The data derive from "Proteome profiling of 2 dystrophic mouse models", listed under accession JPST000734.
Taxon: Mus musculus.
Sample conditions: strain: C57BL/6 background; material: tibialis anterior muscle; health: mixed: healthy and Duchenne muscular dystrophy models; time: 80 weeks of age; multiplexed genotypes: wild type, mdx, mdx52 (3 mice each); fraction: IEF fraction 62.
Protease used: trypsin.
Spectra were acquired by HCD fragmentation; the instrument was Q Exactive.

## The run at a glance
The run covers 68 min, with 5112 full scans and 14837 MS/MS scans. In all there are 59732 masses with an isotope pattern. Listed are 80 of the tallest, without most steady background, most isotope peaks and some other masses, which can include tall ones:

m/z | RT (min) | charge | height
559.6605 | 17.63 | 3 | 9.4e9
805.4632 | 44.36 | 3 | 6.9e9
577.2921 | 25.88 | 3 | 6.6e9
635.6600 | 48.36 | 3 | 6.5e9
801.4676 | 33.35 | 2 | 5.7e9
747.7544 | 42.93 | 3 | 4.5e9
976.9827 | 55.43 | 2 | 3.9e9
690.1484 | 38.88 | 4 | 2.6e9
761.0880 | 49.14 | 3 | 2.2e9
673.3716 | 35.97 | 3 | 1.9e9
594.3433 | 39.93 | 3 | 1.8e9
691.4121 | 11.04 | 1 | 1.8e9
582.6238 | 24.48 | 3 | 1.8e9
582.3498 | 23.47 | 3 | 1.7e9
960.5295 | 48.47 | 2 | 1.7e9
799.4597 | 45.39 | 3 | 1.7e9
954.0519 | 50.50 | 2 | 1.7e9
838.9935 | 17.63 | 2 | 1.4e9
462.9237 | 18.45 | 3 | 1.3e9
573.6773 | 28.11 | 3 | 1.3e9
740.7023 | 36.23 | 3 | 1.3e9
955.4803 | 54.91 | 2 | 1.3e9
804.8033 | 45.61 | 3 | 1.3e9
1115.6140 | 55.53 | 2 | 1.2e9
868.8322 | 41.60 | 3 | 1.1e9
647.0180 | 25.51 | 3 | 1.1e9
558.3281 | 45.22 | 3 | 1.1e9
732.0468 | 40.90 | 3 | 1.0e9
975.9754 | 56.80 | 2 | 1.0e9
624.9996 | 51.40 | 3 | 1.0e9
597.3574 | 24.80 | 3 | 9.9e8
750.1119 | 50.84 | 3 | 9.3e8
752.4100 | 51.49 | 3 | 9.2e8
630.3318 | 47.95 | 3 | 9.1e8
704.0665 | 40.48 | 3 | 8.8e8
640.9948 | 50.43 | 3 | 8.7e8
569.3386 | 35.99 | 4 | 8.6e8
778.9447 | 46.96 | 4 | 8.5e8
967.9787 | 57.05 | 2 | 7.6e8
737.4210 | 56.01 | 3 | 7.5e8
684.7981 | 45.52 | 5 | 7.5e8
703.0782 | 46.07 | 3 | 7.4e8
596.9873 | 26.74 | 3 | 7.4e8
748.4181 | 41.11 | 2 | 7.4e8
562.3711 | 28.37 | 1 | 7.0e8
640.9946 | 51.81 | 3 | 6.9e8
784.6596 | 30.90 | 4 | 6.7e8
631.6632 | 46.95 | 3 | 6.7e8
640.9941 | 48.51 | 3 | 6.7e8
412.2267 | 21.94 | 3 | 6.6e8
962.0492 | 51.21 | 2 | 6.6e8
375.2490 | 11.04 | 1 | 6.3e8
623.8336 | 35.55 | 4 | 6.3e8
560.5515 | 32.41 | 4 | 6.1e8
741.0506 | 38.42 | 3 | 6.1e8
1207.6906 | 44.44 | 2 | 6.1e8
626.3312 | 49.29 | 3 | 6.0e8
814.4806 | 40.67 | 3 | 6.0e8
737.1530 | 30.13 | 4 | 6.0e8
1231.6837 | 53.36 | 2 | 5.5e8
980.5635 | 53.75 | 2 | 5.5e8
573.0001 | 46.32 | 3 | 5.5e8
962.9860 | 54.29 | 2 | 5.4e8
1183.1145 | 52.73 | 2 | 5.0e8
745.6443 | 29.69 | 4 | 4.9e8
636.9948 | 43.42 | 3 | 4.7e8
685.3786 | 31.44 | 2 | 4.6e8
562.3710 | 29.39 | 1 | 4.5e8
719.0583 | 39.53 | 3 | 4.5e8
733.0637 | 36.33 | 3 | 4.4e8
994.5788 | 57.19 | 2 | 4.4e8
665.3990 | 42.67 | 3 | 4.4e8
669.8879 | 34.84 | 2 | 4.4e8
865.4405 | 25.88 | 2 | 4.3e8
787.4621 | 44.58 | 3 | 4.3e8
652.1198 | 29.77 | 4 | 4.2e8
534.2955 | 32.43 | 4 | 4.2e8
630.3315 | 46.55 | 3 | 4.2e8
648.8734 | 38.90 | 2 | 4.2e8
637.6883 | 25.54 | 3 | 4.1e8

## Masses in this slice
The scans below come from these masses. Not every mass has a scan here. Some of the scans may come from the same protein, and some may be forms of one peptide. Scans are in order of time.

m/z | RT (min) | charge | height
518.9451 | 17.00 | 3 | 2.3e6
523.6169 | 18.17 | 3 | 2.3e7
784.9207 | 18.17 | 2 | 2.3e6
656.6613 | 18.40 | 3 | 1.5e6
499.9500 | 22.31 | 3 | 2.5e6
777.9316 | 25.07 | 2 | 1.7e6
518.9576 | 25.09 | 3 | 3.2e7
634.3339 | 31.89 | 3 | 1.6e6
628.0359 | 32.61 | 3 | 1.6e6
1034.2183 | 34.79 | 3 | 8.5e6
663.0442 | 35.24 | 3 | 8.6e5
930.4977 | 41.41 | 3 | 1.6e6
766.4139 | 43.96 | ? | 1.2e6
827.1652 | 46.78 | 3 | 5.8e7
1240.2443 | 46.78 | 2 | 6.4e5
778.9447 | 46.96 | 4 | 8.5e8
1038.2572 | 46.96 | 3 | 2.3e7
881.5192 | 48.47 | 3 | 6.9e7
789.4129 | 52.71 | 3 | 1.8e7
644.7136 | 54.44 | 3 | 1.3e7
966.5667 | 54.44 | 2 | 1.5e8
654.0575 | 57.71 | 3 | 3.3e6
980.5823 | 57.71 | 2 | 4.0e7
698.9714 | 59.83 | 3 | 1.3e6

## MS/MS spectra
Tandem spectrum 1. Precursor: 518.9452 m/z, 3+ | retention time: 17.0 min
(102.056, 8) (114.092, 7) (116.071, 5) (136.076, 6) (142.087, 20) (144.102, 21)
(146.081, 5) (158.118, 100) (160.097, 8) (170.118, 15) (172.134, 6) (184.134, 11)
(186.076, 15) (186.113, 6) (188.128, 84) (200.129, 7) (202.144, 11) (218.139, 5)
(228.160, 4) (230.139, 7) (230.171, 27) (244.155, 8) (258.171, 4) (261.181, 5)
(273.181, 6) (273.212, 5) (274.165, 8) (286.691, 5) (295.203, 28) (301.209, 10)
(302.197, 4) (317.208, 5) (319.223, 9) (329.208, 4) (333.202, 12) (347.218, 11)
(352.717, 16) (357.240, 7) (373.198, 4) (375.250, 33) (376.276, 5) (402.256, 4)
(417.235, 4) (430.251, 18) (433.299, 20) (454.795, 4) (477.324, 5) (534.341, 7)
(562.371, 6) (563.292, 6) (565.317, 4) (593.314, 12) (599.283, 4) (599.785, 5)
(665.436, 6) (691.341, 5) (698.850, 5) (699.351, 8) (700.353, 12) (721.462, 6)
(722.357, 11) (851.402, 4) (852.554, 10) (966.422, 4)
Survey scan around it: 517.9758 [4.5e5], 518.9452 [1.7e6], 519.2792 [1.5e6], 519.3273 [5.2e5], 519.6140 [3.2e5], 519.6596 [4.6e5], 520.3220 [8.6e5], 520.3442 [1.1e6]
Interpretation: (+229.16)-AEYEEDRGK(+229.16), very strong
Peak annotations:
(102.056, 8)[immonium E] (114.092, 7)[?] (116.071, 5)[?] (136.076, 6)[immonium Y] (142.087, 20)[?] (144.102, 21)[?]
(146.081, 5)[?] (158.118, 100)[?] (160.097, 8)[?] (170.118, 15)[?] (172.134, 6)[?] (184.134, 11)[?]
(186.076, 15)[?] (186.113, 6)[?] (188.128, 84)[?] (200.129, 7)[?] (202.144, 11)[?] (218.139, 5)[?]
(228.160, 4)[?] (230.139, 7)[?] (230.171, 27)[cleaved tag] (244.155, 8)[?] (258.171, 4)[?] (261.181, 5)[?]
(273.181, 6)[?] (273.212, 5)[a1] (274.165, 8)[?] (286.691, 5)[y3-NH3++] (295.203, 28)[y3++] (301.209, 10)[b1]
(302.197, 4)[?] (317.208, 5)[?] (319.223, 9)[?] (329.208, 4)[?] (333.202, 12)[?] (347.218, 11)[?]
(352.717, 16)[y4++] (357.240, 7)[?] (373.198, 4)[?] (375.250, 33)[?] (376.276, 5)[y1] (402.256, 4)[a2]
(417.235, 4)[y5++] (430.251, 18)[b2] (433.299, 20)[y2] (454.795, 4)[?] (477.324, 5)[?] (534.341, 7)[?]
(562.371, 6)[?] (563.292, 6)[y7++] (565.317, 4)[a3] (593.314, 12)[b3] (599.283, 4)[?] (599.785, 5)[?]
(665.436, 6)[?] (691.341, 5)[?] (698.850, 5)[?] (699.351, 8)[?] (700.353, 12)[?] (721.462, 6)[?]
(722.357, 11)[b4] (851.402, 4)[b5] (852.554, 10)[?] (966.422, 4)[b6]

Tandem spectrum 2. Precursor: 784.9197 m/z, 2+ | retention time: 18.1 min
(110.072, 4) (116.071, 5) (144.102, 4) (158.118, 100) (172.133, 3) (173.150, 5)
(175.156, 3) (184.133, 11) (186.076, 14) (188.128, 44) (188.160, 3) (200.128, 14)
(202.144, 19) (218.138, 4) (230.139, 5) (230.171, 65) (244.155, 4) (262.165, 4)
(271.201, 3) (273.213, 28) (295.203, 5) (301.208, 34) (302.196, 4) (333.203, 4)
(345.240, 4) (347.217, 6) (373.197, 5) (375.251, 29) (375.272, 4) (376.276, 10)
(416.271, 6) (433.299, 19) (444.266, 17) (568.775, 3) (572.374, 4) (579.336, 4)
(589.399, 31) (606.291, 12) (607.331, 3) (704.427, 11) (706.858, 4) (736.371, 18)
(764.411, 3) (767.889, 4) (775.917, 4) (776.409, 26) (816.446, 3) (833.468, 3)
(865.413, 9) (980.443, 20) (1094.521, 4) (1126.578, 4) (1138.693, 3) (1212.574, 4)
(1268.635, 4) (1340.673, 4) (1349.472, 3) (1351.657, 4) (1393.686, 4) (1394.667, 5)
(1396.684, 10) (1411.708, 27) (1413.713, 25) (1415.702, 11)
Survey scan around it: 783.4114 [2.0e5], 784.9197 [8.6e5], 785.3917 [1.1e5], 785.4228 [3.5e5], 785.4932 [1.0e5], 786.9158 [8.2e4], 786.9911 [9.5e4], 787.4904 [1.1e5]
Relative to scan 1, this peptide measures about 14.01 Da heavier. The peaks in common include that scan's b1, y1 and y2. Moved by the same mass: scan 1's b2 to 444.266, b3 to 607.331, b4 to 736.371, b5 to 865.413, b6 to 980.443.
Interpretation: (+229.16)-AE(+14.02)YEEDRGK(+229.16), strong
Peak annotations:
(110.072, 4)[?] (116.071, 5)[?] (144.102, 4)[?] (158.118, 100)[?] (172.133, 3)[?] (173.150, 5)[?]
(175.156, 3)[?] (184.133, 11)[?] (186.076, 14)[?] (188.128, 44)[?] (188.160, 3)[?] (200.128, 14)[?]
(202.144, 19)[?] (218.138, 4)[?] (230.139, 5)[?] (230.171, 65)[cleaved tag] (244.155, 4)[?] (262.165, 4)[?]
(271.201, 3)[?] (273.213, 28)[a1] (295.203, 5)[?] (301.208, 34)[b1] (302.196, 4)[?] (333.203, 4)[?]
(345.240, 4)[?] (347.217, 6)[?] (373.197, 5)[?] (375.251, 29)[?] (375.272, 4)[?] (376.276, 10)[y1]
(416.271, 6)[a2] (433.299, 19)[y2] (444.266, 17)[b2] (568.775, 3)[b7++] (572.374, 4)[y3-NH3] (579.336, 4)[a3]
(589.399, 31)[y3] (606.291, 12)[?] (607.331, 3)[b3] (704.427, 11)[y4] (706.858, 4)[?] (736.371, 18)[b4]
(764.411, 3)[?] (767.889, 4)[?] (775.917, 4)[prec-H2O++] (776.409, 26)[prec-NH3++] (816.446, 3)[y5-NH3] (833.468, 3)[y5]
(865.413, 9)[b5] (980.443, 20)[b6] (1094.521, 4)[?] (1126.578, 4)[?] (1138.693, 3)[?] (1212.574, 4)[?]
(1268.635, 4)[y8] (1340.673, 4)[?] (1349.472, 3)[?] (1351.657, 4)[?] (1393.686, 4)[?] (1394.667, 5)[?]
(1396.684, 10)[?] (1411.708, 27)[?] (1413.713, 25)[?] (1415.702, 11)[?]

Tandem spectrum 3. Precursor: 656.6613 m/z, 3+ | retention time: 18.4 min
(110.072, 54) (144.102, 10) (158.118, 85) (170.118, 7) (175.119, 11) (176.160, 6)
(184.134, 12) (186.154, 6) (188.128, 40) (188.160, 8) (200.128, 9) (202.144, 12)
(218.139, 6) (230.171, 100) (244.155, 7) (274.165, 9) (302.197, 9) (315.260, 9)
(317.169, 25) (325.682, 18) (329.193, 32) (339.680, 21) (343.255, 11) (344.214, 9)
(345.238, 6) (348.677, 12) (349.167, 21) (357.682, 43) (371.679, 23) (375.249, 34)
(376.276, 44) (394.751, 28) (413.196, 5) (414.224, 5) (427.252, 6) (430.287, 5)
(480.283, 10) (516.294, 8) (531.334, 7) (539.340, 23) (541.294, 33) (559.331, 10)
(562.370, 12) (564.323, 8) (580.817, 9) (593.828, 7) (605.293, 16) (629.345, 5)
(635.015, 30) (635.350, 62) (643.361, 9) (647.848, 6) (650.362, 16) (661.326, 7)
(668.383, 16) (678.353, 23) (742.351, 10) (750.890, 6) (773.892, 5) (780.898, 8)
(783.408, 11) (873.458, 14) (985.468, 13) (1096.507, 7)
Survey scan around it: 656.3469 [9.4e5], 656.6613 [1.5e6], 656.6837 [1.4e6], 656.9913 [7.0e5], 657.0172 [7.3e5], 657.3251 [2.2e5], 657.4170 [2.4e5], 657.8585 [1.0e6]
Interpretation: (+229.16)-NM(+15.99)NHIQSDN(+0.98)EYK(+229.16), strong
Peak annotations:
(110.072, 54)[immonium H] (144.102, 10)[?] (158.118, 85)[?] (170.118, 7)[?] (175.119, 11)[?] (176.160, 6)[?]
(184.134, 12)[?] (186.154, 6)[?] (188.128, 40)[?] (188.160, 8)[?] (200.128, 9)[?] (202.144, 12)[?]
(218.139, 6)[?] (230.171, 100)[cleaved tag] (244.155, 7)[?] (274.165, 9)[?] (302.197, 9)[?] (315.260, 9)[?]
(317.169, 25)[?] (325.682, 18)[?] (329.193, 32)[?] (339.680, 21)[?] (343.255, 11)[?] (344.214, 9)[b1]
(345.238, 6)[?] (348.677, 12)[?] (349.167, 21)[?] (357.682, 43)[?] (371.679, 23)[b4++] (375.249, 34)[?]
(376.276, 44)[y1] (394.751, 28)[?] (413.196, 5)[?] (414.224, 5)[?] (427.252, 6)[b2-CH4SO] (430.287, 5)[?]
(480.283, 10)[?] (516.294, 8)[?] (531.334, 7)[?] (539.340, 23)[y2] (541.294, 33)[b3-CH4SO] (559.331, 10)[?]
(562.370, 12)[?] (564.323, 8)[?] (580.817, 9)[?] (593.828, 7)[?] (605.293, 16)[b3] (629.345, 5)[?]
(635.015, 30)[?] (635.350, 62)[?] (643.361, 9)[?] (647.848, 6)[?] (650.362, 16)[?] (661.326, 7)[?]
(668.383, 16)[y3] (678.353, 23)[b4-CH4SO] (742.351, 10)[b4] (750.890, 6)[?] (773.892, 5)[?] (780.898, 8)[?]
(783.408, 11)[y4] (873.458, 14)[?] (985.468, 13)[y6] (1096.507, 7)[y7-NH3]

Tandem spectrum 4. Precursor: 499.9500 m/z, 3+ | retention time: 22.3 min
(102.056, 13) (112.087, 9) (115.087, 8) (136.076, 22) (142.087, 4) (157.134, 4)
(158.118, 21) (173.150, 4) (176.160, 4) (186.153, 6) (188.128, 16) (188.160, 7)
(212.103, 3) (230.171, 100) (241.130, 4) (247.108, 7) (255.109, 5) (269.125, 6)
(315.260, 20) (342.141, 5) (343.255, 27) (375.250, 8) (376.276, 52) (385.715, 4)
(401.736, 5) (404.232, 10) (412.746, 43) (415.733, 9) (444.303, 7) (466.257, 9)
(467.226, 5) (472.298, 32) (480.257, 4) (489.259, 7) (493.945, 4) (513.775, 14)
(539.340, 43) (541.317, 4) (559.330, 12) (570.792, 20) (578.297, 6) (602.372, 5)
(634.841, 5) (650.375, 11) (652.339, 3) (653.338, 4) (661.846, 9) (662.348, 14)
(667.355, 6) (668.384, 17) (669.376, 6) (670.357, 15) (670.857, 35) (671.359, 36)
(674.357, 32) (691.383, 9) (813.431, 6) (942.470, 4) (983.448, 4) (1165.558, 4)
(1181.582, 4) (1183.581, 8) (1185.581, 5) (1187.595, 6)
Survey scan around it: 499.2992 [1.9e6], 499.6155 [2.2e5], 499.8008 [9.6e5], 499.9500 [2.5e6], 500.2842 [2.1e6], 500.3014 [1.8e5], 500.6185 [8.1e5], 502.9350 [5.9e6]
Interpretation: (+229.16)-IQ(+0.98)SDREYK(+229.16), weak or (+229.16)-LQ(+0.98)SDREYK(+229.16), weak
Peak annotations, assuming the first:
(102.056, 13)[immonium E] (112.087, 9)[immonium R-NH3] (115.087, 8)[?] (136.076, 22)[immonium Y] (142.087, 4)[?] (157.134, 4)[?]
(158.118, 21)[?] (173.150, 4)[?] (176.160, 4)[?] (186.153, 6)[?] (188.128, 16)[?] (188.160, 7)[?]
(212.103, 3)[?] (230.171, 100)[cleaved tag] (241.130, 4)[?] (247.108, 7)[?] (255.109, 5)[?] (269.125, 6)[?]
(315.260, 20)[a1] (342.141, 5)[?] (343.255, 27)[b1] (375.250, 8)[?] (376.276, 52)[y1] (385.715, 4)[?]
(401.736, 5)[?] (404.232, 10)[y4-NH3++] (412.746, 43)[y4++] (415.733, 9)[b5++] (444.303, 7)[a2] (466.257, 9)[?]
(467.226, 5)[?] (472.298, 32)[b2] (480.257, 4)[b6++] (489.259, 7)[?] (493.945, 4)[prec-H2O+++] (513.775, 14)[y6++]
(539.340, 43)[y2] (541.317, 4)[b3-H2O] (559.330, 12)[b3] (570.792, 20)[?] (578.297, 6)[y7++] (602.372, 5)[?]
(634.841, 5)[?] (650.375, 11)[y3-H2O] (652.339, 3)[?] (653.338, 4)[?] (661.846, 9)[?] (662.348, 14)[?]
(667.355, 6)[?] (668.384, 17)[y3] (669.376, 6)[?] (670.357, 15)[?] (670.857, 35)[?] (671.359, 36)[?]
(674.357, 32)[b4] (691.383, 9)[?] (813.431, 6)[b5-NH3] (942.470, 4)[b6-NH3] (983.448, 4)[?] (1165.558, 4)[?]
(1181.582, 4)[?] (1183.581, 8)[?] (1185.581, 5)[?] (1187.595, 6)[?]

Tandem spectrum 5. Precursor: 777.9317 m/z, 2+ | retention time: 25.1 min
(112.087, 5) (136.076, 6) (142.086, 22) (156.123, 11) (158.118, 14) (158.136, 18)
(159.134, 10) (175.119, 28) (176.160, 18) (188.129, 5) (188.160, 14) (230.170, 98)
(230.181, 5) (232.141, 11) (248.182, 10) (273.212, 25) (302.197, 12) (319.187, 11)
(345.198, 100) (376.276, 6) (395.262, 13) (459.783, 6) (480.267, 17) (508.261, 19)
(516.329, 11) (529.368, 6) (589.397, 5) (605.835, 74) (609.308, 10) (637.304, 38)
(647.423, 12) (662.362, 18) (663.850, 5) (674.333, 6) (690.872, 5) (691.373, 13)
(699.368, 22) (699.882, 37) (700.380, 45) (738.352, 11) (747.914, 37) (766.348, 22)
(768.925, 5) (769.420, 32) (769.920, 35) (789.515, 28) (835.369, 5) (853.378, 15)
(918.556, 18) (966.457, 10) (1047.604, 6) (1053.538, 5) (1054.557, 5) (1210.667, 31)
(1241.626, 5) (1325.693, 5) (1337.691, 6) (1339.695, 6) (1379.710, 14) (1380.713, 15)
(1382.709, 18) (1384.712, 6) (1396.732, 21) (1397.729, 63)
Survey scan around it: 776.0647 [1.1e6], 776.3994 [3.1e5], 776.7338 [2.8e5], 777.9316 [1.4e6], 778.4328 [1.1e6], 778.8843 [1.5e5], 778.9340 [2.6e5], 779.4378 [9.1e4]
Interpretation: (+229.16)-DYEESIK(+229.16)GR, very strong
Peak annotations:
(112.087, 5)[immonium R-NH3] (136.076, 6)[immonium Y] (142.086, 22)[?] (156.123, 11)[?] (158.118, 14)[?] (158.136, 18)[?]
(159.134, 10)[?] (175.119, 28)[y1] (176.160, 18)[?] (188.129, 5)[?] (188.160, 14)[?] (230.170, 98)[cleaved tag]
(230.181, 5)[?] (232.141, 11)[y2] (248.182, 10)[?] (273.212, 25)[?] (302.197, 12)[?] (319.187, 11)[?]
(345.198, 100)[b1] (376.276, 6)[?] (395.262, 13)[y5++] (459.783, 6)[y6++] (480.267, 17)[a2] (508.261, 19)[b2]
(516.329, 11)[?] (529.368, 6)[?] (589.397, 5)[y3] (605.835, 74)[y8++] (609.308, 10)[a3] (637.304, 38)[b3]
(647.423, 12)[?] (662.362, 18)[b7++] (663.850, 5)[?] (674.333, 6)[?] (690.872, 5)[b8++] (691.373, 13)[?]
(699.368, 22)[?] (699.882, 37)[?] (700.380, 45)[?] (738.352, 11)[a4] (747.914, 37)[?] (766.348, 22)[b4]
(768.925, 5)[prec-H2O++] (769.420, 32)[prec-NH3++] (769.920, 35)[prec-NH3++ isotope] (789.515, 28)[y5] (835.369, 5)[b5-H2O] (853.378, 15)[b5]
(918.556, 18)[y6] (966.457, 10)[b6] (1047.604, 6)[y7] (1053.538, 5)[?] (1054.557, 5)[?] (1210.667, 31)[y8]
(1241.626, 5)[?] (1325.693, 5)[?] (1337.691, 6)[?] (1339.695, 6)[?] (1379.710, 14)[?] (1380.713, 15)[?]
(1382.709, 18)[?] (1384.712, 6)[?] (1396.732, 21)[?] (1397.729, 63)[?]

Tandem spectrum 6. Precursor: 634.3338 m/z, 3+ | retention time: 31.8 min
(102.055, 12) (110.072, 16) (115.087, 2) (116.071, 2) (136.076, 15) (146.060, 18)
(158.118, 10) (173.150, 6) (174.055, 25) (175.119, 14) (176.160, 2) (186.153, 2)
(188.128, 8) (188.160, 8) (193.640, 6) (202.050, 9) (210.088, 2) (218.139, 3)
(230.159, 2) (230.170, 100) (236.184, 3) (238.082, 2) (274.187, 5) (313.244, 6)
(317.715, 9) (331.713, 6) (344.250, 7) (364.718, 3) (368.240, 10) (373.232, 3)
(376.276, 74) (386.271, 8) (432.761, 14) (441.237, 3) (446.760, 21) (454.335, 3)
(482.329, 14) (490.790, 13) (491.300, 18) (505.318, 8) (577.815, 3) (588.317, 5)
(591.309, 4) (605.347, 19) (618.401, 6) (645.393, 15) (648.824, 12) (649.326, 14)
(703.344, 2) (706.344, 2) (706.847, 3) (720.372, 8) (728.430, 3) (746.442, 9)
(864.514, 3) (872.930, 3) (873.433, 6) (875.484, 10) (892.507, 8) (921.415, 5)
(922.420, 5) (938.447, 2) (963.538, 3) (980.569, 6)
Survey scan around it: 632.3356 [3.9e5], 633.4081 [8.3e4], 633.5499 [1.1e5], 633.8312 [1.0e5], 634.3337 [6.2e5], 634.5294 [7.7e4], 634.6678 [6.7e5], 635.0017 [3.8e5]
Interpretation: (+229.16)-RLYTEAW(+31.99)DNDK(+229.16), strong
Peak annotations:
(102.055, 12)[immonium E] (110.072, 16)[?] (115.087, 2)[?] (116.071, 2)[?] (136.076, 15)[immonium Y] (146.060, 18)[?]
(158.118, 10)[?] (173.150, 6)[?] (174.055, 25)[?] (175.119, 14)[?] (176.160, 2)[?] (186.153, 2)[?]
(188.128, 8)[?] (188.160, 8)[?] (193.640, 6)[b1++] (202.050, 9)[?] (210.088, 2)[?] (218.139, 3)[?]
(230.159, 2)[?] (230.170, 100)[cleaved tag] (236.184, 3)[?] (238.082, 2)[?] (274.187, 5)[?] (313.244, 6)[?]
(317.715, 9)[?] (331.713, 6)[b3++] (344.250, 7)[?] (364.718, 3)[?] (368.240, 10)[?] (373.232, 3)[b4-H2O++]
(376.276, 74)[y1] (386.271, 8)[b1] (432.761, 14)[?] (441.237, 3)[?] (446.760, 21)[b5++] (454.335, 3)[?]
(482.329, 14)[b2-NH3] (490.790, 13)[?] (491.300, 18)[y2] (505.318, 8)[?] (577.815, 3)[?] (588.317, 5)[y3-NH3]
(591.309, 4)[b7++] (605.347, 19)[y3] (618.401, 6)[?] (645.393, 15)[b3-NH3] (648.824, 12)[b8++] (649.326, 14)[b8++ isotope]
(703.344, 2)[y4-NH3] (706.344, 2)[?] (706.847, 3)[?] (720.372, 8)[y4] (728.430, 3)[?] (746.442, 9)[b4-NH3]
(864.514, 3)[a5] (872.930, 3)[?] (873.433, 6)[?] (875.484, 10)[b5-NH3] (892.507, 8)[b5] (921.415, 5)[y5-NH3]
(922.420, 5)[y5-NH3 isotope] (938.447, 2)[y5] (963.538, 3)[b6] (980.569, 6)[?]

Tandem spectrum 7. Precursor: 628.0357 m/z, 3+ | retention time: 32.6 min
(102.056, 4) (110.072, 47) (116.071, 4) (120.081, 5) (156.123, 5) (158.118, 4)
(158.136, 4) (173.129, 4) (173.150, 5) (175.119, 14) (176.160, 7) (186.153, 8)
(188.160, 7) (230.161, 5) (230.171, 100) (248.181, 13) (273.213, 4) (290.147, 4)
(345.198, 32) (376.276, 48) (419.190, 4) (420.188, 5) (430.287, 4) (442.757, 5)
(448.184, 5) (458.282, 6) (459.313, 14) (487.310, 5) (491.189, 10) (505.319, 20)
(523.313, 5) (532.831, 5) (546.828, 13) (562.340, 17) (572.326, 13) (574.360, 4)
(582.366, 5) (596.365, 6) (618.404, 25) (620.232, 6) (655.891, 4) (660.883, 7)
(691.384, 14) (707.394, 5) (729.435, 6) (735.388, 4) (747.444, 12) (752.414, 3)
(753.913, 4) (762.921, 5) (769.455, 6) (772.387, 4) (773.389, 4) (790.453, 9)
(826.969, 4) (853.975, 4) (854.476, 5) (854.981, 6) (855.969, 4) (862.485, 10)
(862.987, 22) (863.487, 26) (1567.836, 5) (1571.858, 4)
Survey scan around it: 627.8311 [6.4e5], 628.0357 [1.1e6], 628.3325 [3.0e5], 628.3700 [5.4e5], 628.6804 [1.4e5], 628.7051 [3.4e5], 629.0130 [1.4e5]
Interpretation: (+229.16)-DLNYK(+229.16)VEGEK(+229.16), very strong
Peak annotations:
(102.056, 4)[immonium E] (110.072, 47)[?] (116.071, 4)[?] (120.081, 5)[?] (156.123, 5)[?] (158.118, 4)[?]
(158.136, 4)[?] (173.129, 4)[?] (173.150, 5)[?] (175.119, 14)[?] (176.160, 7)[?] (186.153, 8)[?]
(188.160, 7)[?] (230.161, 5)[?] (230.171, 100)[cleaved tag] (248.181, 13)[?] (273.213, 4)[?] (290.147, 4)[?]
(345.198, 32)[b1] (376.276, 48)[y1] (419.190, 4)[?] (420.188, 5)[?] (430.287, 4)[a2] (442.757, 5)[?]
(448.184, 5)[?] (458.282, 6)[b2] (459.313, 14)[?] (487.310, 5)[y2-H2O] (491.189, 10)[?] (505.319, 20)[y2]
(523.313, 5)[?] (532.831, 5)[?] (546.828, 13)[b5++] (562.340, 17)[y3] (572.326, 13)[b3] (574.360, 4)[y6++]
(582.366, 5)[?] (596.365, 6)[b6++] (618.404, 25)[?] (620.232, 6)[?] (655.891, 4)[y7++] (660.883, 7)[b7++]
(691.384, 14)[y4] (707.394, 5)[a4] (729.435, 6)[?] (735.388, 4)[b4] (747.444, 12)[?] (752.414, 3)[?]
(753.913, 4)[b9++] (762.921, 5)[?] (769.455, 6)[y9++] (772.387, 4)[?] (773.389, 4)[?] (790.453, 9)[y5]
(826.969, 4)[?] (853.975, 4)[?] (854.476, 5)[?] (854.981, 6)[?] (855.969, 4)[?] (862.485, 10)[?]
(862.987, 22)[?] (863.487, 26)[?] (1567.836, 5)[?] (1571.858, 4)[?]

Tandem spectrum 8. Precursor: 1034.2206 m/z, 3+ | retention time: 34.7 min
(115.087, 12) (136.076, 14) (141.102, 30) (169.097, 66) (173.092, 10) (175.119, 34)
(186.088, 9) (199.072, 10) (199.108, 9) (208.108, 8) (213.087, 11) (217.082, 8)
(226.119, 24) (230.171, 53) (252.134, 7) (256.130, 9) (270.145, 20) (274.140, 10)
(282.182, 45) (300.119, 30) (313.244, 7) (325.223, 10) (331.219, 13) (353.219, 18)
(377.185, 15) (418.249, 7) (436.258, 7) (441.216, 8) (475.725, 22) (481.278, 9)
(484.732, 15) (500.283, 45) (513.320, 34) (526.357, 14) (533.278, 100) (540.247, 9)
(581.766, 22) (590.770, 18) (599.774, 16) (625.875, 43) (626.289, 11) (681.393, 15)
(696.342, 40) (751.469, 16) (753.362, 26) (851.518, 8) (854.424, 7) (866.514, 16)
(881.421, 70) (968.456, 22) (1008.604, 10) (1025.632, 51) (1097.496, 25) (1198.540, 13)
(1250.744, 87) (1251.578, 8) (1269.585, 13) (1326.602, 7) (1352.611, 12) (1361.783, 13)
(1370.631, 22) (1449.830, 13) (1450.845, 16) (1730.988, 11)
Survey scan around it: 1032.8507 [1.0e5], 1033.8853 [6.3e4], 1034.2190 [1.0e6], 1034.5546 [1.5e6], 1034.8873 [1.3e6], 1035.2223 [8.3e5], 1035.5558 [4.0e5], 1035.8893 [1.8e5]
Interpretation: (+229.16)-TSDYGQSETATPALAQPQPAK(+229.16)PVER, very strong
Peak annotations:
(115.087, 12)[?] (136.076, 14)[immonium Y] (141.102, 30)[internal-PA-CO] (169.097, 66)[internal-PA] (173.092, 10)[internal-TA] (175.119, 34)[y1]
(186.088, 9)[internal-GQ] (199.072, 10)[internal-SE-H2O] (199.108, 9)[internal-TP] (208.108, 8)[?] (213.087, 11)[?] (217.082, 8)[internal-SE]
(226.119, 24)[internal-QP] (230.171, 53)[cleaved tag] (252.134, 7)[internal-ATP-H2O] (256.130, 9)[internal-TAT-H2O] (270.145, 20)[internal-ATP] (274.140, 10)[internal-TAT]
(282.182, 45)[internal-PAL] (300.119, 30)[?] (313.244, 7)[?] (325.223, 10)[?] (331.219, 13)[b1] (353.219, 18)[internal-PALA]
(377.185, 15)[?] (418.249, 7)[b2] (436.258, 7)[?] (441.216, 8)[?] (475.725, 22)[?] (481.278, 9)[internal-PALAQ]
(484.732, 15)[?] (500.283, 45)[y4] (513.320, 34)[y7++] (526.357, 14)[internal-PAK(+229.16)] (533.278, 100)[b3] (540.247, 9)[?]
(581.766, 22)[?] (590.770, 18)[?] (599.774, 16)[?] (625.875, 43)[y9++] (626.289, 11)[?] (681.393, 15)[y10-NH3++]
(696.342, 40)[b4] (751.469, 16)[internal-PQPAK(+229.16)] (753.362, 26)[b5] (851.518, 8)[internal-PAK(+229.16)PVE] (854.424, 7)[?] (866.514, 16)[?]
(881.421, 70)[b6] (968.456, 22)[b7] (1008.604, 10)[y7-NH3] (1025.632, 51)[y7] (1097.496, 25)[b8] (1198.540, 13)[b9]
(1250.744, 87)[y9] (1251.578, 8)[b10-H2O] (1269.585, 13)[b10] (1326.602, 7)[?] (1352.611, 12)[b11-H2O] (1361.783, 13)[y10-NH3]
(1370.631, 22)[b11] (1449.830, 13)[y11] (1450.845, 16)[y11 isotope] (1730.988, 11)[?]

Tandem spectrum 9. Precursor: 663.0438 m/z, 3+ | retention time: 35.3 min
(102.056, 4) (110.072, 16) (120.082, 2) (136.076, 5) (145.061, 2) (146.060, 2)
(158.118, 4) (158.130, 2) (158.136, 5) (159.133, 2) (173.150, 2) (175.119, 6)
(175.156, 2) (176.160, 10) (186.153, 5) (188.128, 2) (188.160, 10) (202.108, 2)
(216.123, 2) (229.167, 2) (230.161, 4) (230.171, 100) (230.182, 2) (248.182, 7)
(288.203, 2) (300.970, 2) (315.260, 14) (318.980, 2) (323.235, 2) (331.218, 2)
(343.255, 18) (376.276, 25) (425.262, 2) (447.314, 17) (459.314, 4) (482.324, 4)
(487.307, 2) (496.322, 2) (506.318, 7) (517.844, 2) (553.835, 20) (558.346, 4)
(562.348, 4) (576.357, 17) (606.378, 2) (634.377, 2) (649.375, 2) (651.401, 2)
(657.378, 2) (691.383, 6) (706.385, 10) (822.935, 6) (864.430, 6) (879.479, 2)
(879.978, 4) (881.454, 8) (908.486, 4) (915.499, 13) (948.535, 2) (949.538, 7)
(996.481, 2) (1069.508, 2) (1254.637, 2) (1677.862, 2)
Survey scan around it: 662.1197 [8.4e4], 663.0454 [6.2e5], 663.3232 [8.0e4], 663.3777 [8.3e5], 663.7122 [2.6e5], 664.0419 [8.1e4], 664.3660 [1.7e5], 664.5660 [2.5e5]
Interpretation: (+229.16)-LYQK(+229.16)DW(+3.99)DEAK(+229.16), strong
Peak annotations:
(102.056, 4)[immonium E] (110.072, 16)[?] (120.082, 2)[?] (136.076, 5)[immonium Y] (145.061, 2)[?] (146.060, 2)[?]
(158.118, 4)[?] (158.130, 2)[?] (158.136, 5)[?] (159.133, 2)[?] (173.150, 2)[?] (175.119, 6)[?]
(175.156, 2)[?] (176.160, 10)[?] (186.153, 5)[?] (188.128, 2)[?] (188.160, 10)[?] (202.108, 2)[?]
(216.123, 2)[?] (229.167, 2)[?] (230.161, 4)[?] (230.171, 100)[cleaved tag] (230.182, 2)[?] (248.182, 7)[?]
(288.203, 2)[?] (300.970, 2)[?] (315.260, 14)[a1] (318.980, 2)[?] (323.235, 2)[?] (331.218, 2)[?]
(343.255, 18)[b1] (376.276, 25)[y1] (425.262, 2)[?] (447.314, 17)[y2] (459.314, 4)[?] (482.324, 4)[?]
(487.307, 2)[?] (496.322, 2)[b4++] (506.318, 7)[b2] (517.844, 2)[?] (553.835, 20)[b5++] (558.346, 4)[y3-H2O]
(562.348, 4)[?] (576.357, 17)[y3] (606.378, 2)[a3] (634.377, 2)[b3] (649.375, 2)[?] (651.401, 2)[?]
(657.378, 2)[?] (691.383, 6)[y4] (706.385, 10)[b7++] (822.935, 6)[y9++] (864.430, 6)[y5-NH3] (879.479, 2)[?]
(879.978, 4)[?] (881.454, 8)[y5] (908.486, 4)[?] (915.499, 13)[?] (948.535, 2)[?] (949.538, 7)[?]
(996.481, 2)[y6] (1069.508, 2)[?] (1254.637, 2)[?] (1677.862, 2)[?]

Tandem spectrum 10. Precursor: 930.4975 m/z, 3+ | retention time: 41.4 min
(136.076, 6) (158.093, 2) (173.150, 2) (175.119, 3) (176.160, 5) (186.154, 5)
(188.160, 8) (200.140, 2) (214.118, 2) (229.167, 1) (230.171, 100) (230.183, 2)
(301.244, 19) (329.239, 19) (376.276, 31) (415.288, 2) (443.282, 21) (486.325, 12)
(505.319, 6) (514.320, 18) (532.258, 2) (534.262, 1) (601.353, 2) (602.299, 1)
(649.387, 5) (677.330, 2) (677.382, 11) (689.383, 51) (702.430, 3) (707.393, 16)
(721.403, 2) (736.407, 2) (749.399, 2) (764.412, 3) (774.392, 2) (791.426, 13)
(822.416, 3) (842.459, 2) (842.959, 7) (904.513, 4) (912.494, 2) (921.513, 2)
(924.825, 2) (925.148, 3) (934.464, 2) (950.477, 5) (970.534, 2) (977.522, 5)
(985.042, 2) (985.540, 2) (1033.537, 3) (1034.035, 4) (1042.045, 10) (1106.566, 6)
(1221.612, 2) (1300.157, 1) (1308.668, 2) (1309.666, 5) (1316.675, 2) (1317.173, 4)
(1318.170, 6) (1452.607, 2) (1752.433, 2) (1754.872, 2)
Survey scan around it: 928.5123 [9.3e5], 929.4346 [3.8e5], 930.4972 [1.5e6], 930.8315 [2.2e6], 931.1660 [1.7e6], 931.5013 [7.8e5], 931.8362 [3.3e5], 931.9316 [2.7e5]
Interpretation: (+229.16)-VNAYNLSDNVYK(+229.16)QDW(+15.99)EK(+229.16), strong
Peak annotations:
(136.076, 6)[immonium Y] (158.093, 2)[?] (173.150, 2)[?] (175.119, 3)[?] (176.160, 5)[?] (186.154, 5)[?]
(188.160, 8)[?] (200.140, 2)[?] (214.118, 2)[internal-NV] (229.167, 1)[?] (230.171, 100)[cleaved tag] (230.183, 2)[?]
(301.244, 19)[a1] (329.239, 19)[b1] (376.276, 31)[y1] (415.288, 2)[a2] (443.282, 21)[b2] (486.325, 12)[a3]
(505.319, 6)[y2] (514.320, 18)[b3] (532.258, 2)[?] (534.262, 1)[?] (601.353, 2)[internal-K(+229.16)QD] (602.299, 1)[?]
(649.387, 5)[a4] (677.330, 2)[?] (677.382, 11)[b4] (689.383, 51)[y3-H2O] (702.430, 3)[?] (707.393, 16)[y3]
(721.403, 2)[?] (736.407, 2)[?] (749.399, 2)[?] (764.412, 3)[internal-YK(+229.16)QD] (774.392, 2)[b5-NH3] (791.426, 13)[b5]
(822.416, 3)[y4] (842.459, 2)[y9++] (842.959, 7)[?] (904.513, 4)[b6] (912.494, 2)[?] (921.513, 2)[?]
(924.825, 2)[prec-NH3+++] (925.148, 3)[?] (934.464, 2)[?] (950.477, 5)[y5] (970.534, 2)[?] (977.522, 5)[?]
(985.042, 2)[?] (985.540, 2)[?] (1033.537, 3)[b14-NH3++] (1034.035, 4)[b14-NH3++ isotope] (1042.045, 10)[b14++] (1106.566, 6)[b8]
(1221.612, 2)[?] (1300.157, 1)[?] (1308.668, 2)[?] (1309.666, 5)[?] (1316.675, 2)[?] (1317.173, 4)[?]
(1318.170, 6)[?] (1452.607, 2)[?] (1752.433, 2)[?] (1754.872, 2)[?]

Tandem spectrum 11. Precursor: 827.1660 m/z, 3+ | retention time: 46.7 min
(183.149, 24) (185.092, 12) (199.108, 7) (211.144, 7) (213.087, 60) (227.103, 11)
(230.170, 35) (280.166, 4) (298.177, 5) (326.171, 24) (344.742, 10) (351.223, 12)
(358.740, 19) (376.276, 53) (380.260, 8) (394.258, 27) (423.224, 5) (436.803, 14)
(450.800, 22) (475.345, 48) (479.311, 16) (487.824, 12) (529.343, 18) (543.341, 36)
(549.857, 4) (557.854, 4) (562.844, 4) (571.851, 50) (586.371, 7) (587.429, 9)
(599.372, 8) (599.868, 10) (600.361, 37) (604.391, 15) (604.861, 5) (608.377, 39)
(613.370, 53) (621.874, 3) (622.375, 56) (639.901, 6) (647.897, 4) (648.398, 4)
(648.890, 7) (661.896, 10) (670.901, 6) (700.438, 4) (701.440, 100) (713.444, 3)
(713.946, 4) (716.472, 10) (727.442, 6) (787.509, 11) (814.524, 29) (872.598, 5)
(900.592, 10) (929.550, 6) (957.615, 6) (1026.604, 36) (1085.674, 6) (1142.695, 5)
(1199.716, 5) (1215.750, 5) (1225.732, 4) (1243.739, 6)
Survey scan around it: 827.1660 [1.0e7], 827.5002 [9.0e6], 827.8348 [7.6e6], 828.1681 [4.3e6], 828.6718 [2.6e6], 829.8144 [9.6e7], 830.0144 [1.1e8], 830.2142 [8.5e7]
Interpretation: (+229.16)-K(+229.16)EAIGQGTPIPDLPEVK(+229.16), very strong
Peak annotations:
(183.149, 24)[internal-PI-CO] (185.092, 12)[internal-PD-CO] (199.108, 7)[internal-TP] (211.144, 7)[internal-PI] (213.087, 60)[internal-PD] (227.103, 11)[internal-PE]
(230.170, 35)[cleaved tag] (280.166, 4)[?] (298.177, 5)[?] (326.171, 24)[internal-IPD] (344.742, 10)[?] (351.223, 12)[y4++]
(358.740, 19)[b2++] (376.276, 53)[y1] (380.260, 8)[?] (394.258, 27)[b3++] (423.224, 5)[internal-PIPD] (436.803, 14)[?]
(450.800, 22)[b4++] (475.345, 48)[y2] (479.311, 16)[b5++] (487.824, 12)[?] (529.343, 18)[?] (543.341, 36)[b6++]
(549.857, 4)[?] (557.854, 4)[?] (562.844, 4)[b7-H2O++] (571.851, 50)[b7++] (586.371, 7)[y3-H2O] (587.429, 9)[b1]
(599.372, 8)[?] (599.868, 10)[?] (600.361, 37)[?] (604.391, 15)[y3] (604.861, 5)[?] (608.377, 39)[?]
(613.370, 53)[b8-H2O++] (621.874, 3)[?] (622.375, 56)[b8++] (639.901, 6)[?] (647.897, 4)[?] (648.398, 4)[?]
(648.890, 7)[?] (661.896, 10)[b9-H2O++] (670.901, 6)[b9++] (700.438, 4)[?] (701.440, 100)[y4] (713.444, 3)[?]
(713.946, 4)[?] (716.472, 10)[b2] (727.442, 6)[b10++] (787.509, 11)[b3] (814.524, 29)[y5] (872.598, 5)[a4]
(900.592, 10)[b4] (929.550, 6)[y6] (957.615, 6)[b5] (1026.604, 36)[y7] (1085.674, 6)[b6] (1142.695, 5)[b7]
(1199.716, 5)[?] (1215.750, 5)[a8] (1225.732, 4)[b8-H2O] (1243.739, 6)[b8]

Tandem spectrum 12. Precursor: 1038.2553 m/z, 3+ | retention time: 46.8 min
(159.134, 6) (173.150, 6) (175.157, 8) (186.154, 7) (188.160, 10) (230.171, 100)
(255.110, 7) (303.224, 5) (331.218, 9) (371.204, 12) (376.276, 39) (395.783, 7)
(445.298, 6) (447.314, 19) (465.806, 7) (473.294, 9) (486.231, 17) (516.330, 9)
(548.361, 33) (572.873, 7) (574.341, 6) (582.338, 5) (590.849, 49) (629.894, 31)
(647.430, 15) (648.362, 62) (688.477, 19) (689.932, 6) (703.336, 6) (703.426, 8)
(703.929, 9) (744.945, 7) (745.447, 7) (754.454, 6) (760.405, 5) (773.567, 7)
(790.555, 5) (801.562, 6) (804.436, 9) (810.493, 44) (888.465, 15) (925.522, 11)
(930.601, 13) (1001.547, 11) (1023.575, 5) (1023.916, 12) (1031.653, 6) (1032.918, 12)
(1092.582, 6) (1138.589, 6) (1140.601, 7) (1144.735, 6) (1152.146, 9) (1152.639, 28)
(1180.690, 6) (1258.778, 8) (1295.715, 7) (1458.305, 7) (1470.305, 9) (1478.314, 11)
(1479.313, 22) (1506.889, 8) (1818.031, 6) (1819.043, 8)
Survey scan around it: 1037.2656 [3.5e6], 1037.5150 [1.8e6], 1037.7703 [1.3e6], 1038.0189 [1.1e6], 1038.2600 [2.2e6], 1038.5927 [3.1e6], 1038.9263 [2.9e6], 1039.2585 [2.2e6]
Interpretation: (+229.16)-TK(+229.16)IETLNFTPVDDRVDYVTAK(+229.16), very strong
Peak annotations:
(159.134, 6)[?] (173.150, 6)[?] (175.157, 8)[?] (186.154, 7)[?] (188.160, 10)[?] (230.171, 100)[cleaved tag]
(255.110, 7)[?] (303.224, 5)[a1] (331.218, 9)[b1] (371.204, 12)[internal-DRV] (376.276, 39)[y1] (395.783, 7)[?]
(445.298, 6)[?] (447.314, 19)[y2] (465.806, 7)[b4++] (473.294, 9)[?] (486.231, 17)[internal-VDDR] (516.330, 9)[b5++]
(548.361, 33)[y3] (572.873, 7)[b6++] (574.341, 6)[?] (582.338, 5)[y8-NH3++] (590.849, 49)[y8++] (629.894, 31)[b7++]
(647.430, 15)[y4] (648.362, 62)[y9++] (688.477, 19)[b2] (689.932, 6)[?] (703.336, 6)[?] (703.426, 8)[b8++]
(703.929, 9)[b8++ isotope] (744.945, 7)[b9-H2O++] (745.447, 7)[b9-H2O++ isotope] (754.454, 6)[?] (760.405, 5)[?] (773.567, 7)[a3]
(790.555, 5)[?] (801.562, 6)[b3] (804.436, 9)[?] (810.493, 44)[y5] (888.465, 15)[?] (925.522, 11)[y6]
(930.601, 13)[b4] (1001.547, 11)[?] (1023.575, 5)[?] (1023.916, 12)[?] (1031.653, 6)[b5] (1032.918, 12)[?]
(1092.582, 6)[?] (1138.589, 6)[?] (1140.601, 7)[?] (1144.735, 6)[b6] (1152.146, 9)[b16++] (1152.639, 28)[?]
(1180.690, 6)[y8] (1258.778, 8)[b7] (1295.715, 7)[y9] (1458.305, 7)[?] (1470.305, 9)[?] (1478.314, 11)[?]
(1479.313, 22)[?] (1506.889, 8)[b9] (1818.031, 6)[b12] (1819.043, 8)[b12 isotope]

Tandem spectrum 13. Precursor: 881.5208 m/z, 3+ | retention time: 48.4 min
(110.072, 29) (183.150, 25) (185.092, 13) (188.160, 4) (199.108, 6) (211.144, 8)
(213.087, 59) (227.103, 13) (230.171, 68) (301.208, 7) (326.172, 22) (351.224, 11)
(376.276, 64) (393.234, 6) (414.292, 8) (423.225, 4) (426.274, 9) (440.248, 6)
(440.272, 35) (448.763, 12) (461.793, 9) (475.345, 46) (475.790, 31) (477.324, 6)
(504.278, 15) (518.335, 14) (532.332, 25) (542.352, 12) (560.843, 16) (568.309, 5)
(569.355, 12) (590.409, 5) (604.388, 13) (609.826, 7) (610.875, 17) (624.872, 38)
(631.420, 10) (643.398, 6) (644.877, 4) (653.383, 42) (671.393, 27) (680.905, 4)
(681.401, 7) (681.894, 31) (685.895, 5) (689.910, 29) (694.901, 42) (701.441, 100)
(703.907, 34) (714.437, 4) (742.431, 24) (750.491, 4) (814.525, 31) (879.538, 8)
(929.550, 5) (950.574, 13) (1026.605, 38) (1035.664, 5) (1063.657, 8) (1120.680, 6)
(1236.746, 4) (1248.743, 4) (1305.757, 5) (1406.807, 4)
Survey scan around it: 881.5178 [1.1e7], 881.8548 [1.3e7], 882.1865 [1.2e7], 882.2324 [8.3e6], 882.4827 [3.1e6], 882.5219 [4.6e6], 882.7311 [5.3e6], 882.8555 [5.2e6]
Against scan 11, the neutral mass is about 163.06 Da heavier. The peaks in common include that scan's y1, y2, y3, y4, y4++, y5, y6 and y7. Moved by the same mass, divided by the ion's charge: that scan's b1 to 750.491 (b2 here), b2 to 879.538 (b3 here), b2++ to 440.272 (b3++ here), b3 to 950.574 (b4 here), b3++ to 475.790 (b4++ here).
Interpretation: (+229.16)-YK(+229.16)EAIGQGTPIPDLPEVK(+229.16), very strong
Peak annotations:
(110.072, 29)[?] (183.150, 25)[internal-PI-CO] (185.092, 13)[internal-PD-CO] (188.160, 4)[?] (199.108, 6)[internal-TP] (211.144, 8)[internal-PI]
(213.087, 59)[internal-PD] (227.103, 13)[internal-PE] (230.171, 68)[cleaved tag] (301.208, 7)[?] (326.172, 22)[internal-IPD] (351.224, 11)[y4++]
(376.276, 64)[y1] (393.234, 6)[b1] (414.292, 8)[?] (423.225, 4)[internal-PIPD] (426.274, 9)[?] (440.248, 6)[?]
(440.272, 35)[b3++] (448.763, 12)[?] (461.793, 9)[?] (475.345, 46)[y2] (475.790, 31)[b4++] (477.324, 6)[?]
(504.278, 15)[?] (518.335, 14)[?] (532.332, 25)[b5++] (542.352, 12)[?] (560.843, 16)[b6++] (568.309, 5)[?]
(569.355, 12)[?] (590.409, 5)[?] (604.388, 13)[y3] (609.826, 7)[?] (610.875, 17)[?] (624.872, 38)[b7++]
(631.420, 10)[?] (643.398, 6)[?] (644.877, 4)[?] (653.383, 42)[b8++] (671.393, 27)[?] (680.905, 4)[?]
(681.401, 7)[?] (681.894, 31)[?] (685.895, 5)[?] (689.910, 29)[?] (694.901, 42)[b9-H2O++] (701.441, 100)[y4]
(703.907, 34)[b9++] (714.437, 4)[?] (742.431, 24)[?] (750.491, 4)[b2] (814.525, 31)[y5] (879.538, 8)[b3]
(929.550, 5)[y6] (950.574, 13)[b4] (1026.605, 38)[y7] (1035.664, 5)[a5] (1063.657, 8)[b5] (1120.680, 6)[b6]
(1236.746, 4)[y9] (1248.743, 4)[b7] (1305.757, 5)[b8] (1406.807, 4)[b9]

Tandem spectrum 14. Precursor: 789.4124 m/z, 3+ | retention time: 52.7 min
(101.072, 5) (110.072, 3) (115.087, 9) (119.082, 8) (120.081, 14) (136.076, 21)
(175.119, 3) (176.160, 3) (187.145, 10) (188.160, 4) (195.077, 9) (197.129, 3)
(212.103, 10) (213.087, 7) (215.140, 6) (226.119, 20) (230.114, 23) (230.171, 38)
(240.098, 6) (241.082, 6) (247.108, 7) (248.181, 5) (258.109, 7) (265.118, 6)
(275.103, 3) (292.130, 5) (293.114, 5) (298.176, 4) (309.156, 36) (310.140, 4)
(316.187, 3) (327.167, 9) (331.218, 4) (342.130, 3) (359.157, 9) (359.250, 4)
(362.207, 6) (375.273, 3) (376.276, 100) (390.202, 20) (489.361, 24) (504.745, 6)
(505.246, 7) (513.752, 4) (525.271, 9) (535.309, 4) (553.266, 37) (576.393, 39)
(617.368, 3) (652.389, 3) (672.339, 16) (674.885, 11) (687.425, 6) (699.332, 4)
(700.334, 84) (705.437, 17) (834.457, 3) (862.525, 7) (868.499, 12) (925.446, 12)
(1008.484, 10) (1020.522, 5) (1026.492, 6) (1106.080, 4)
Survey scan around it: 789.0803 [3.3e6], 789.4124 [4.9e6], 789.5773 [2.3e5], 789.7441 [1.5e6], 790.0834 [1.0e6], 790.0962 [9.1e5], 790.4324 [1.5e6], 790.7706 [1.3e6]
Interpretation: (+229.16)-C(+57.02)YFPQTITQEYESIK(+229.16) isolated at M+1, very strong
Peak annotations:
(101.072, 5)[immonium Q] (110.072, 3)[?] (115.087, 9)[?] (119.082, 8)[?] (120.081, 14)[immonium F] (136.076, 21)[immonium Y]
(175.119, 3)[?] (176.160, 3)[?] (187.145, 10)[internal-TI-CO] (188.160, 4)[?] (195.077, 9)[?] (197.129, 3)[internal-TI-H2O]
(212.103, 10)[internal-QT-H2O] (213.087, 7)[?] (215.140, 6)[internal-TI] (226.119, 20)[internal-PQ] (230.114, 23)[internal-QT] (230.171, 38)[cleaved tag]
(240.098, 6)[internal-QE-H2O] (241.082, 6)[?] (247.108, 7)[?] (248.181, 5)[?] (258.109, 7)[internal-QE] (265.118, 6)[internal-EY-CO]
(275.103, 3)[internal-EY-H2O] (292.130, 5)[?] (293.114, 5)[internal-EY] (298.176, 4)[internal-TIT-H2O] (309.156, 36)[internal-PQT-H2O] (310.140, 4)[?]
(316.187, 3)[internal-TIT] (327.167, 9)[internal-PQT] (331.218, 4)[?] (342.130, 3)[?] (359.157, 9)[internal-TQE] (359.250, 4)[y1-NH3]
(362.207, 6)[a1] (375.273, 3)[?] (376.276, 100)[y1] (390.202, 20)[b1] (489.361, 24)[y2] (504.745, 6)[?]
(505.246, 7)[?] (513.752, 4)[?] (525.271, 9)[a2] (535.309, 4)[?] (553.266, 37)[b2] (576.393, 39)[y3]
(617.368, 3)[?] (652.389, 3)[?] (672.339, 16)[a3] (674.885, 11)[?] (687.425, 6)[y4-H2O] (699.332, 4)[?]
(700.334, 84)[b3] (705.437, 17)[y4] (834.457, 3)[?] (862.525, 7)[?] (868.499, 12)[y5] (925.446, 12)[b5]
(1008.484, 10)[b6-H2O] (1020.522, 5)[?] (1026.492, 6)[b6] (1106.080, 4)[?]

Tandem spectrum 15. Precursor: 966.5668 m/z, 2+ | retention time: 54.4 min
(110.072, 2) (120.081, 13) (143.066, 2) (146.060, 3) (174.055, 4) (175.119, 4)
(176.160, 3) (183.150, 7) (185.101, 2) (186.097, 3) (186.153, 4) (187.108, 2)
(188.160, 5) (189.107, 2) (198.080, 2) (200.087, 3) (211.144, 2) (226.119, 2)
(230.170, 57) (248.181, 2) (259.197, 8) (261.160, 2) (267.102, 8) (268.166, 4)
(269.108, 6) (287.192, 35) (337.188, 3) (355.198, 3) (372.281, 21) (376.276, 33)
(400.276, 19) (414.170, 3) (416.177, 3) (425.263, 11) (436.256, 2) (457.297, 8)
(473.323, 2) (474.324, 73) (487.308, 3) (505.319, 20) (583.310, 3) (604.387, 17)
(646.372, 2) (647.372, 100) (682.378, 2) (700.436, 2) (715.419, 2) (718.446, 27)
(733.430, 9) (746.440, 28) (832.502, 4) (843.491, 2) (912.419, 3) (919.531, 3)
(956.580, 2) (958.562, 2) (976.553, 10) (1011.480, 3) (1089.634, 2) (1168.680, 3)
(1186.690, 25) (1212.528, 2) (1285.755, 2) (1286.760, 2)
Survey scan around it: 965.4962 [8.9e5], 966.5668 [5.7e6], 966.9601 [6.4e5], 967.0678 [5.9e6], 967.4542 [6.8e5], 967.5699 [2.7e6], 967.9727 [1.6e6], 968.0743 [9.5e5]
Interpretation: (+229.16)-GIGW(+3.99)VPIGSVEVEK(+229.16), strong
Peak annotations:
(110.072, 2)[?] (120.081, 13)[?] (143.066, 2)[?] (146.060, 3)[?] (174.055, 4)[?] (175.119, 4)[?]
(176.160, 3)[?] (183.150, 7)[internal-PI-CO] (185.101, 2)[?] (186.097, 3)[?] (186.153, 4)[?] (187.108, 2)[internal-SV]
(188.160, 5)[?] (189.107, 2)[?] (198.080, 2)[?] (200.087, 3)[?] (211.144, 2)[internal-PI] (226.119, 2)[?]
(230.170, 57)[cleaved tag] (248.181, 2)[?] (259.197, 8)[a1] (261.160, 2)[?] (267.102, 8)[?] (268.166, 4)[internal-PIG]
(269.108, 6)[?] (287.192, 35)[b1] (337.188, 3)[?] (355.198, 3)[internal-PIGS] (372.281, 21)[a2] (376.276, 33)[y1]
(400.276, 19)[b2] (414.170, 3)[?] (416.177, 3)[?] (425.263, 11)[?] (436.256, 2)[?] (457.297, 8)[b3]
(473.323, 2)[?] (474.324, 73)[?] (487.308, 3)[y2-H2O] (505.319, 20)[y2] (583.310, 3)[internal-PIGSVE] (604.387, 17)[y3]
(646.372, 2)[?] (647.372, 100)[b4] (682.378, 2)[?] (700.436, 2)[?] (715.419, 2)[y4-H2O] (718.446, 27)[a5]
(733.430, 9)[y4] (746.440, 28)[b5] (832.502, 4)[y5] (843.491, 2)[b6] (912.419, 3)[?] (919.531, 3)[y6]
(956.580, 2)[b7] (958.562, 2)[?] (976.553, 10)[y7] (1011.480, 3)[?] (1089.634, 2)[y8] (1168.680, 3)[y9-H2O]
(1186.690, 25)[y9] (1212.528, 2)[?] (1285.755, 2)[y10] (1286.760, 2)[y10 isotope]

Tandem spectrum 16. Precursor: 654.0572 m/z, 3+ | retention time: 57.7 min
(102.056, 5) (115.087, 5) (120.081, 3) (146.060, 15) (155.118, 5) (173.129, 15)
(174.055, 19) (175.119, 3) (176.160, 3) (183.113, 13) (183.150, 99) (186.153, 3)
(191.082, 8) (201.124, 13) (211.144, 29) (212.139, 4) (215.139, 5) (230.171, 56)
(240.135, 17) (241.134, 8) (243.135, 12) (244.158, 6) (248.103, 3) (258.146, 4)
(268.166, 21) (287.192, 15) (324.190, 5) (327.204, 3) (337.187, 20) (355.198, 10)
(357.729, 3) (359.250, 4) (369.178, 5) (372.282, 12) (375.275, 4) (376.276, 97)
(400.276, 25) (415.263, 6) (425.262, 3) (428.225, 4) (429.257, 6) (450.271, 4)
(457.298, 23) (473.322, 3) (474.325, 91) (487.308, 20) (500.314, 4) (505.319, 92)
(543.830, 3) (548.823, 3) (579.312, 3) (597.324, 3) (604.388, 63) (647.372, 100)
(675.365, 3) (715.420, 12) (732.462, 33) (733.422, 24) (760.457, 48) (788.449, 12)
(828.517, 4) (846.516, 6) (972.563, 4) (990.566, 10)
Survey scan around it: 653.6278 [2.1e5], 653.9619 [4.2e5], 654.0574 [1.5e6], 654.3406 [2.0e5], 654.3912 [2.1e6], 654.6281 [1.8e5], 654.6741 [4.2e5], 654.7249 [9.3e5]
Interpretation: (+229.16)-GIGW(+3.99)IPIGSLEVEK(+229.16), strong
Peak annotations:
(102.056, 5)[immonium E] (115.087, 5)[?] (120.081, 3)[?] (146.060, 15)[?] (155.118, 5)[?] (173.129, 15)[internal-SL-CO]
(174.055, 19)[?] (175.119, 3)[?] (176.160, 3)[?] (183.113, 13)[internal-SL-H2O] (183.150, 99)[internal-IP-CO] (186.153, 3)[?]
(191.082, 8)[?] (201.124, 13)[internal-SL] (211.144, 29)[internal-IP] (212.139, 4)[?] (215.139, 5)[internal-LE-CO] (230.171, 56)[cleaved tag]
(240.135, 17)[internal-IGS-H2O] (241.134, 8)[?] (243.135, 12)[internal-LE] (244.158, 6)[y2-H2O++] (248.103, 3)[internal-GW(+3.99)] (258.146, 4)[internal-IGS]
(268.166, 21)[internal-PIG] (287.192, 15)[b1] (324.190, 5)[?] (327.204, 3)[?] (337.187, 20)[?] (355.198, 10)[internal-PIGS]
(357.729, 3)[?] (359.250, 4)[y1-NH3] (369.178, 5)[?] (372.282, 12)[a2] (375.275, 4)[?] (376.276, 97)[y1]
(400.276, 25)[b2] (415.263, 6)[?] (425.262, 3)[?] (428.225, 4)[?] (429.257, 6)[?] (450.271, 4)[?]
(457.298, 23)[b3] (473.322, 3)[?] (474.325, 91)[?] (487.308, 20)[y2-H2O] (500.314, 4)[?] (505.319, 92)[y2]
(543.830, 3)[?] (548.823, 3)[?] (579.312, 3)[?] (597.324, 3)[internal-PIGSLE] (604.388, 63)[y3] (647.372, 100)[b4]
(675.365, 3)[?] (715.420, 12)[y4-H2O] (732.462, 33)[a5] (733.422, 24)[?] (760.457, 48)[b5] (788.449, 12)[?]
(828.517, 4)[?] (846.516, 6)[y5] (972.563, 4)[y7-H2O] (990.566, 10)[y7]

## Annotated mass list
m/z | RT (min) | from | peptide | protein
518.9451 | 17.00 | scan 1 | (+229.16)-AEYEEDRGK(+229.16) | Neb
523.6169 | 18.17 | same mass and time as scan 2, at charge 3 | (+229.16)-AE(+14.02)YEEDRGK(+229.16) | Neb
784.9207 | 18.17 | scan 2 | (+229.16)-AE(+14.02)YEEDRGK(+229.16) | Neb
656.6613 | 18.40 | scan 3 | (+229.16)-NM(+15.99)NHIQSDN(+0.98)EYK(+229.16) | Neb
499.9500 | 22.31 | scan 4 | (+229.16)-IQ(+0.98)SDREYK(+229.16) (I or L uncertain) | Neb
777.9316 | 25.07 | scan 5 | (+229.16)-DYEESIK(+229.16)GR | Neb
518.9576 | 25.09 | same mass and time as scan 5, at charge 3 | (+229.16)-DYEESIK(+229.16)GR | Neb
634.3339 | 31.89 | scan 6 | (+229.16)-RLYTEAW(+31.99)DNDK(+229.16) | Neb
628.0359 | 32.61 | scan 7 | (+229.16)-DLNYK(+229.16)VEGEK(+229.16) | Neb
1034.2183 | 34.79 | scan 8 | (+229.16)-TSDYGQSETATPALAQPQPAK(+229.16)PVER | Neb
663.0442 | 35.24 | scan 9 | (+229.16)-LYQK(+229.16)DW(+3.99)DEAK(+229.16) | Neb
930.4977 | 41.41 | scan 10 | (+229.16)-VNAYNLSDNVYK(+229.16)QDW(+15.99)EK(+229.16) | Neb
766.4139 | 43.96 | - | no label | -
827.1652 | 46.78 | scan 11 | (+229.16)-K(+229.16)EAIGQGTPIPDLPEVK(+229.16) | Neb
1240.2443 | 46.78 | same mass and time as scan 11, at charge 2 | (+229.16)-K(+229.16)EAIGQGTPIPDLPEVK(+229.16) | Neb
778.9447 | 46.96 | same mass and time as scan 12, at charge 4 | (+229.16)-TK(+229.16)IETLNFTPVDDRVDYVTAK(+229.16) | Neb
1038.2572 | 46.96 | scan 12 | (+229.16)-TK(+229.16)IETLNFTPVDDRVDYVTAK(+229.16) | Neb
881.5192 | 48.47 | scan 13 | (+229.16)-YK(+229.16)EAIGQGTPIPDLPEVK(+229.16) | Neb
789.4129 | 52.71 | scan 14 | (+229.16)-C(+57.02)YFPQTITQEYESIK(+229.16) isolated at M+1 | Neb
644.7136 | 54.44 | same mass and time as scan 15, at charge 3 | (+229.16)-GIGW(+3.99)VPIGSVEVEK(+229.16) | Neb
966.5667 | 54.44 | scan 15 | (+229.16)-GIGW(+3.99)VPIGSVEVEK(+229.16) | Neb
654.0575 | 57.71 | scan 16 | (+229.16)-GIGW(+3.99)IPIGSLEVEK(+229.16) | Neb
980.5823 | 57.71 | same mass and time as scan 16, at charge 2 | (+229.16)-GIGW(+3.99)IPIGSLEVEK(+229.16) | Neb
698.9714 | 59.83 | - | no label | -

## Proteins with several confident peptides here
- Scans 1, 2, 3, 4, 5, 6, 7, 8, 9, 10, 11, 12, 13, 14, 15 and 16: 15 peptides of Nebulin (Neb, A0A571BF58). These scans cover residues 39-63, 455-463, 546-562, 711-725, 1115-1122, 1441-1454, 1497-1506, 2153-2164, 3688-3698, 3874-3887, 4210-4219, 4873-4893, 6699-6707 and 6944-6961 of its 7523 residues.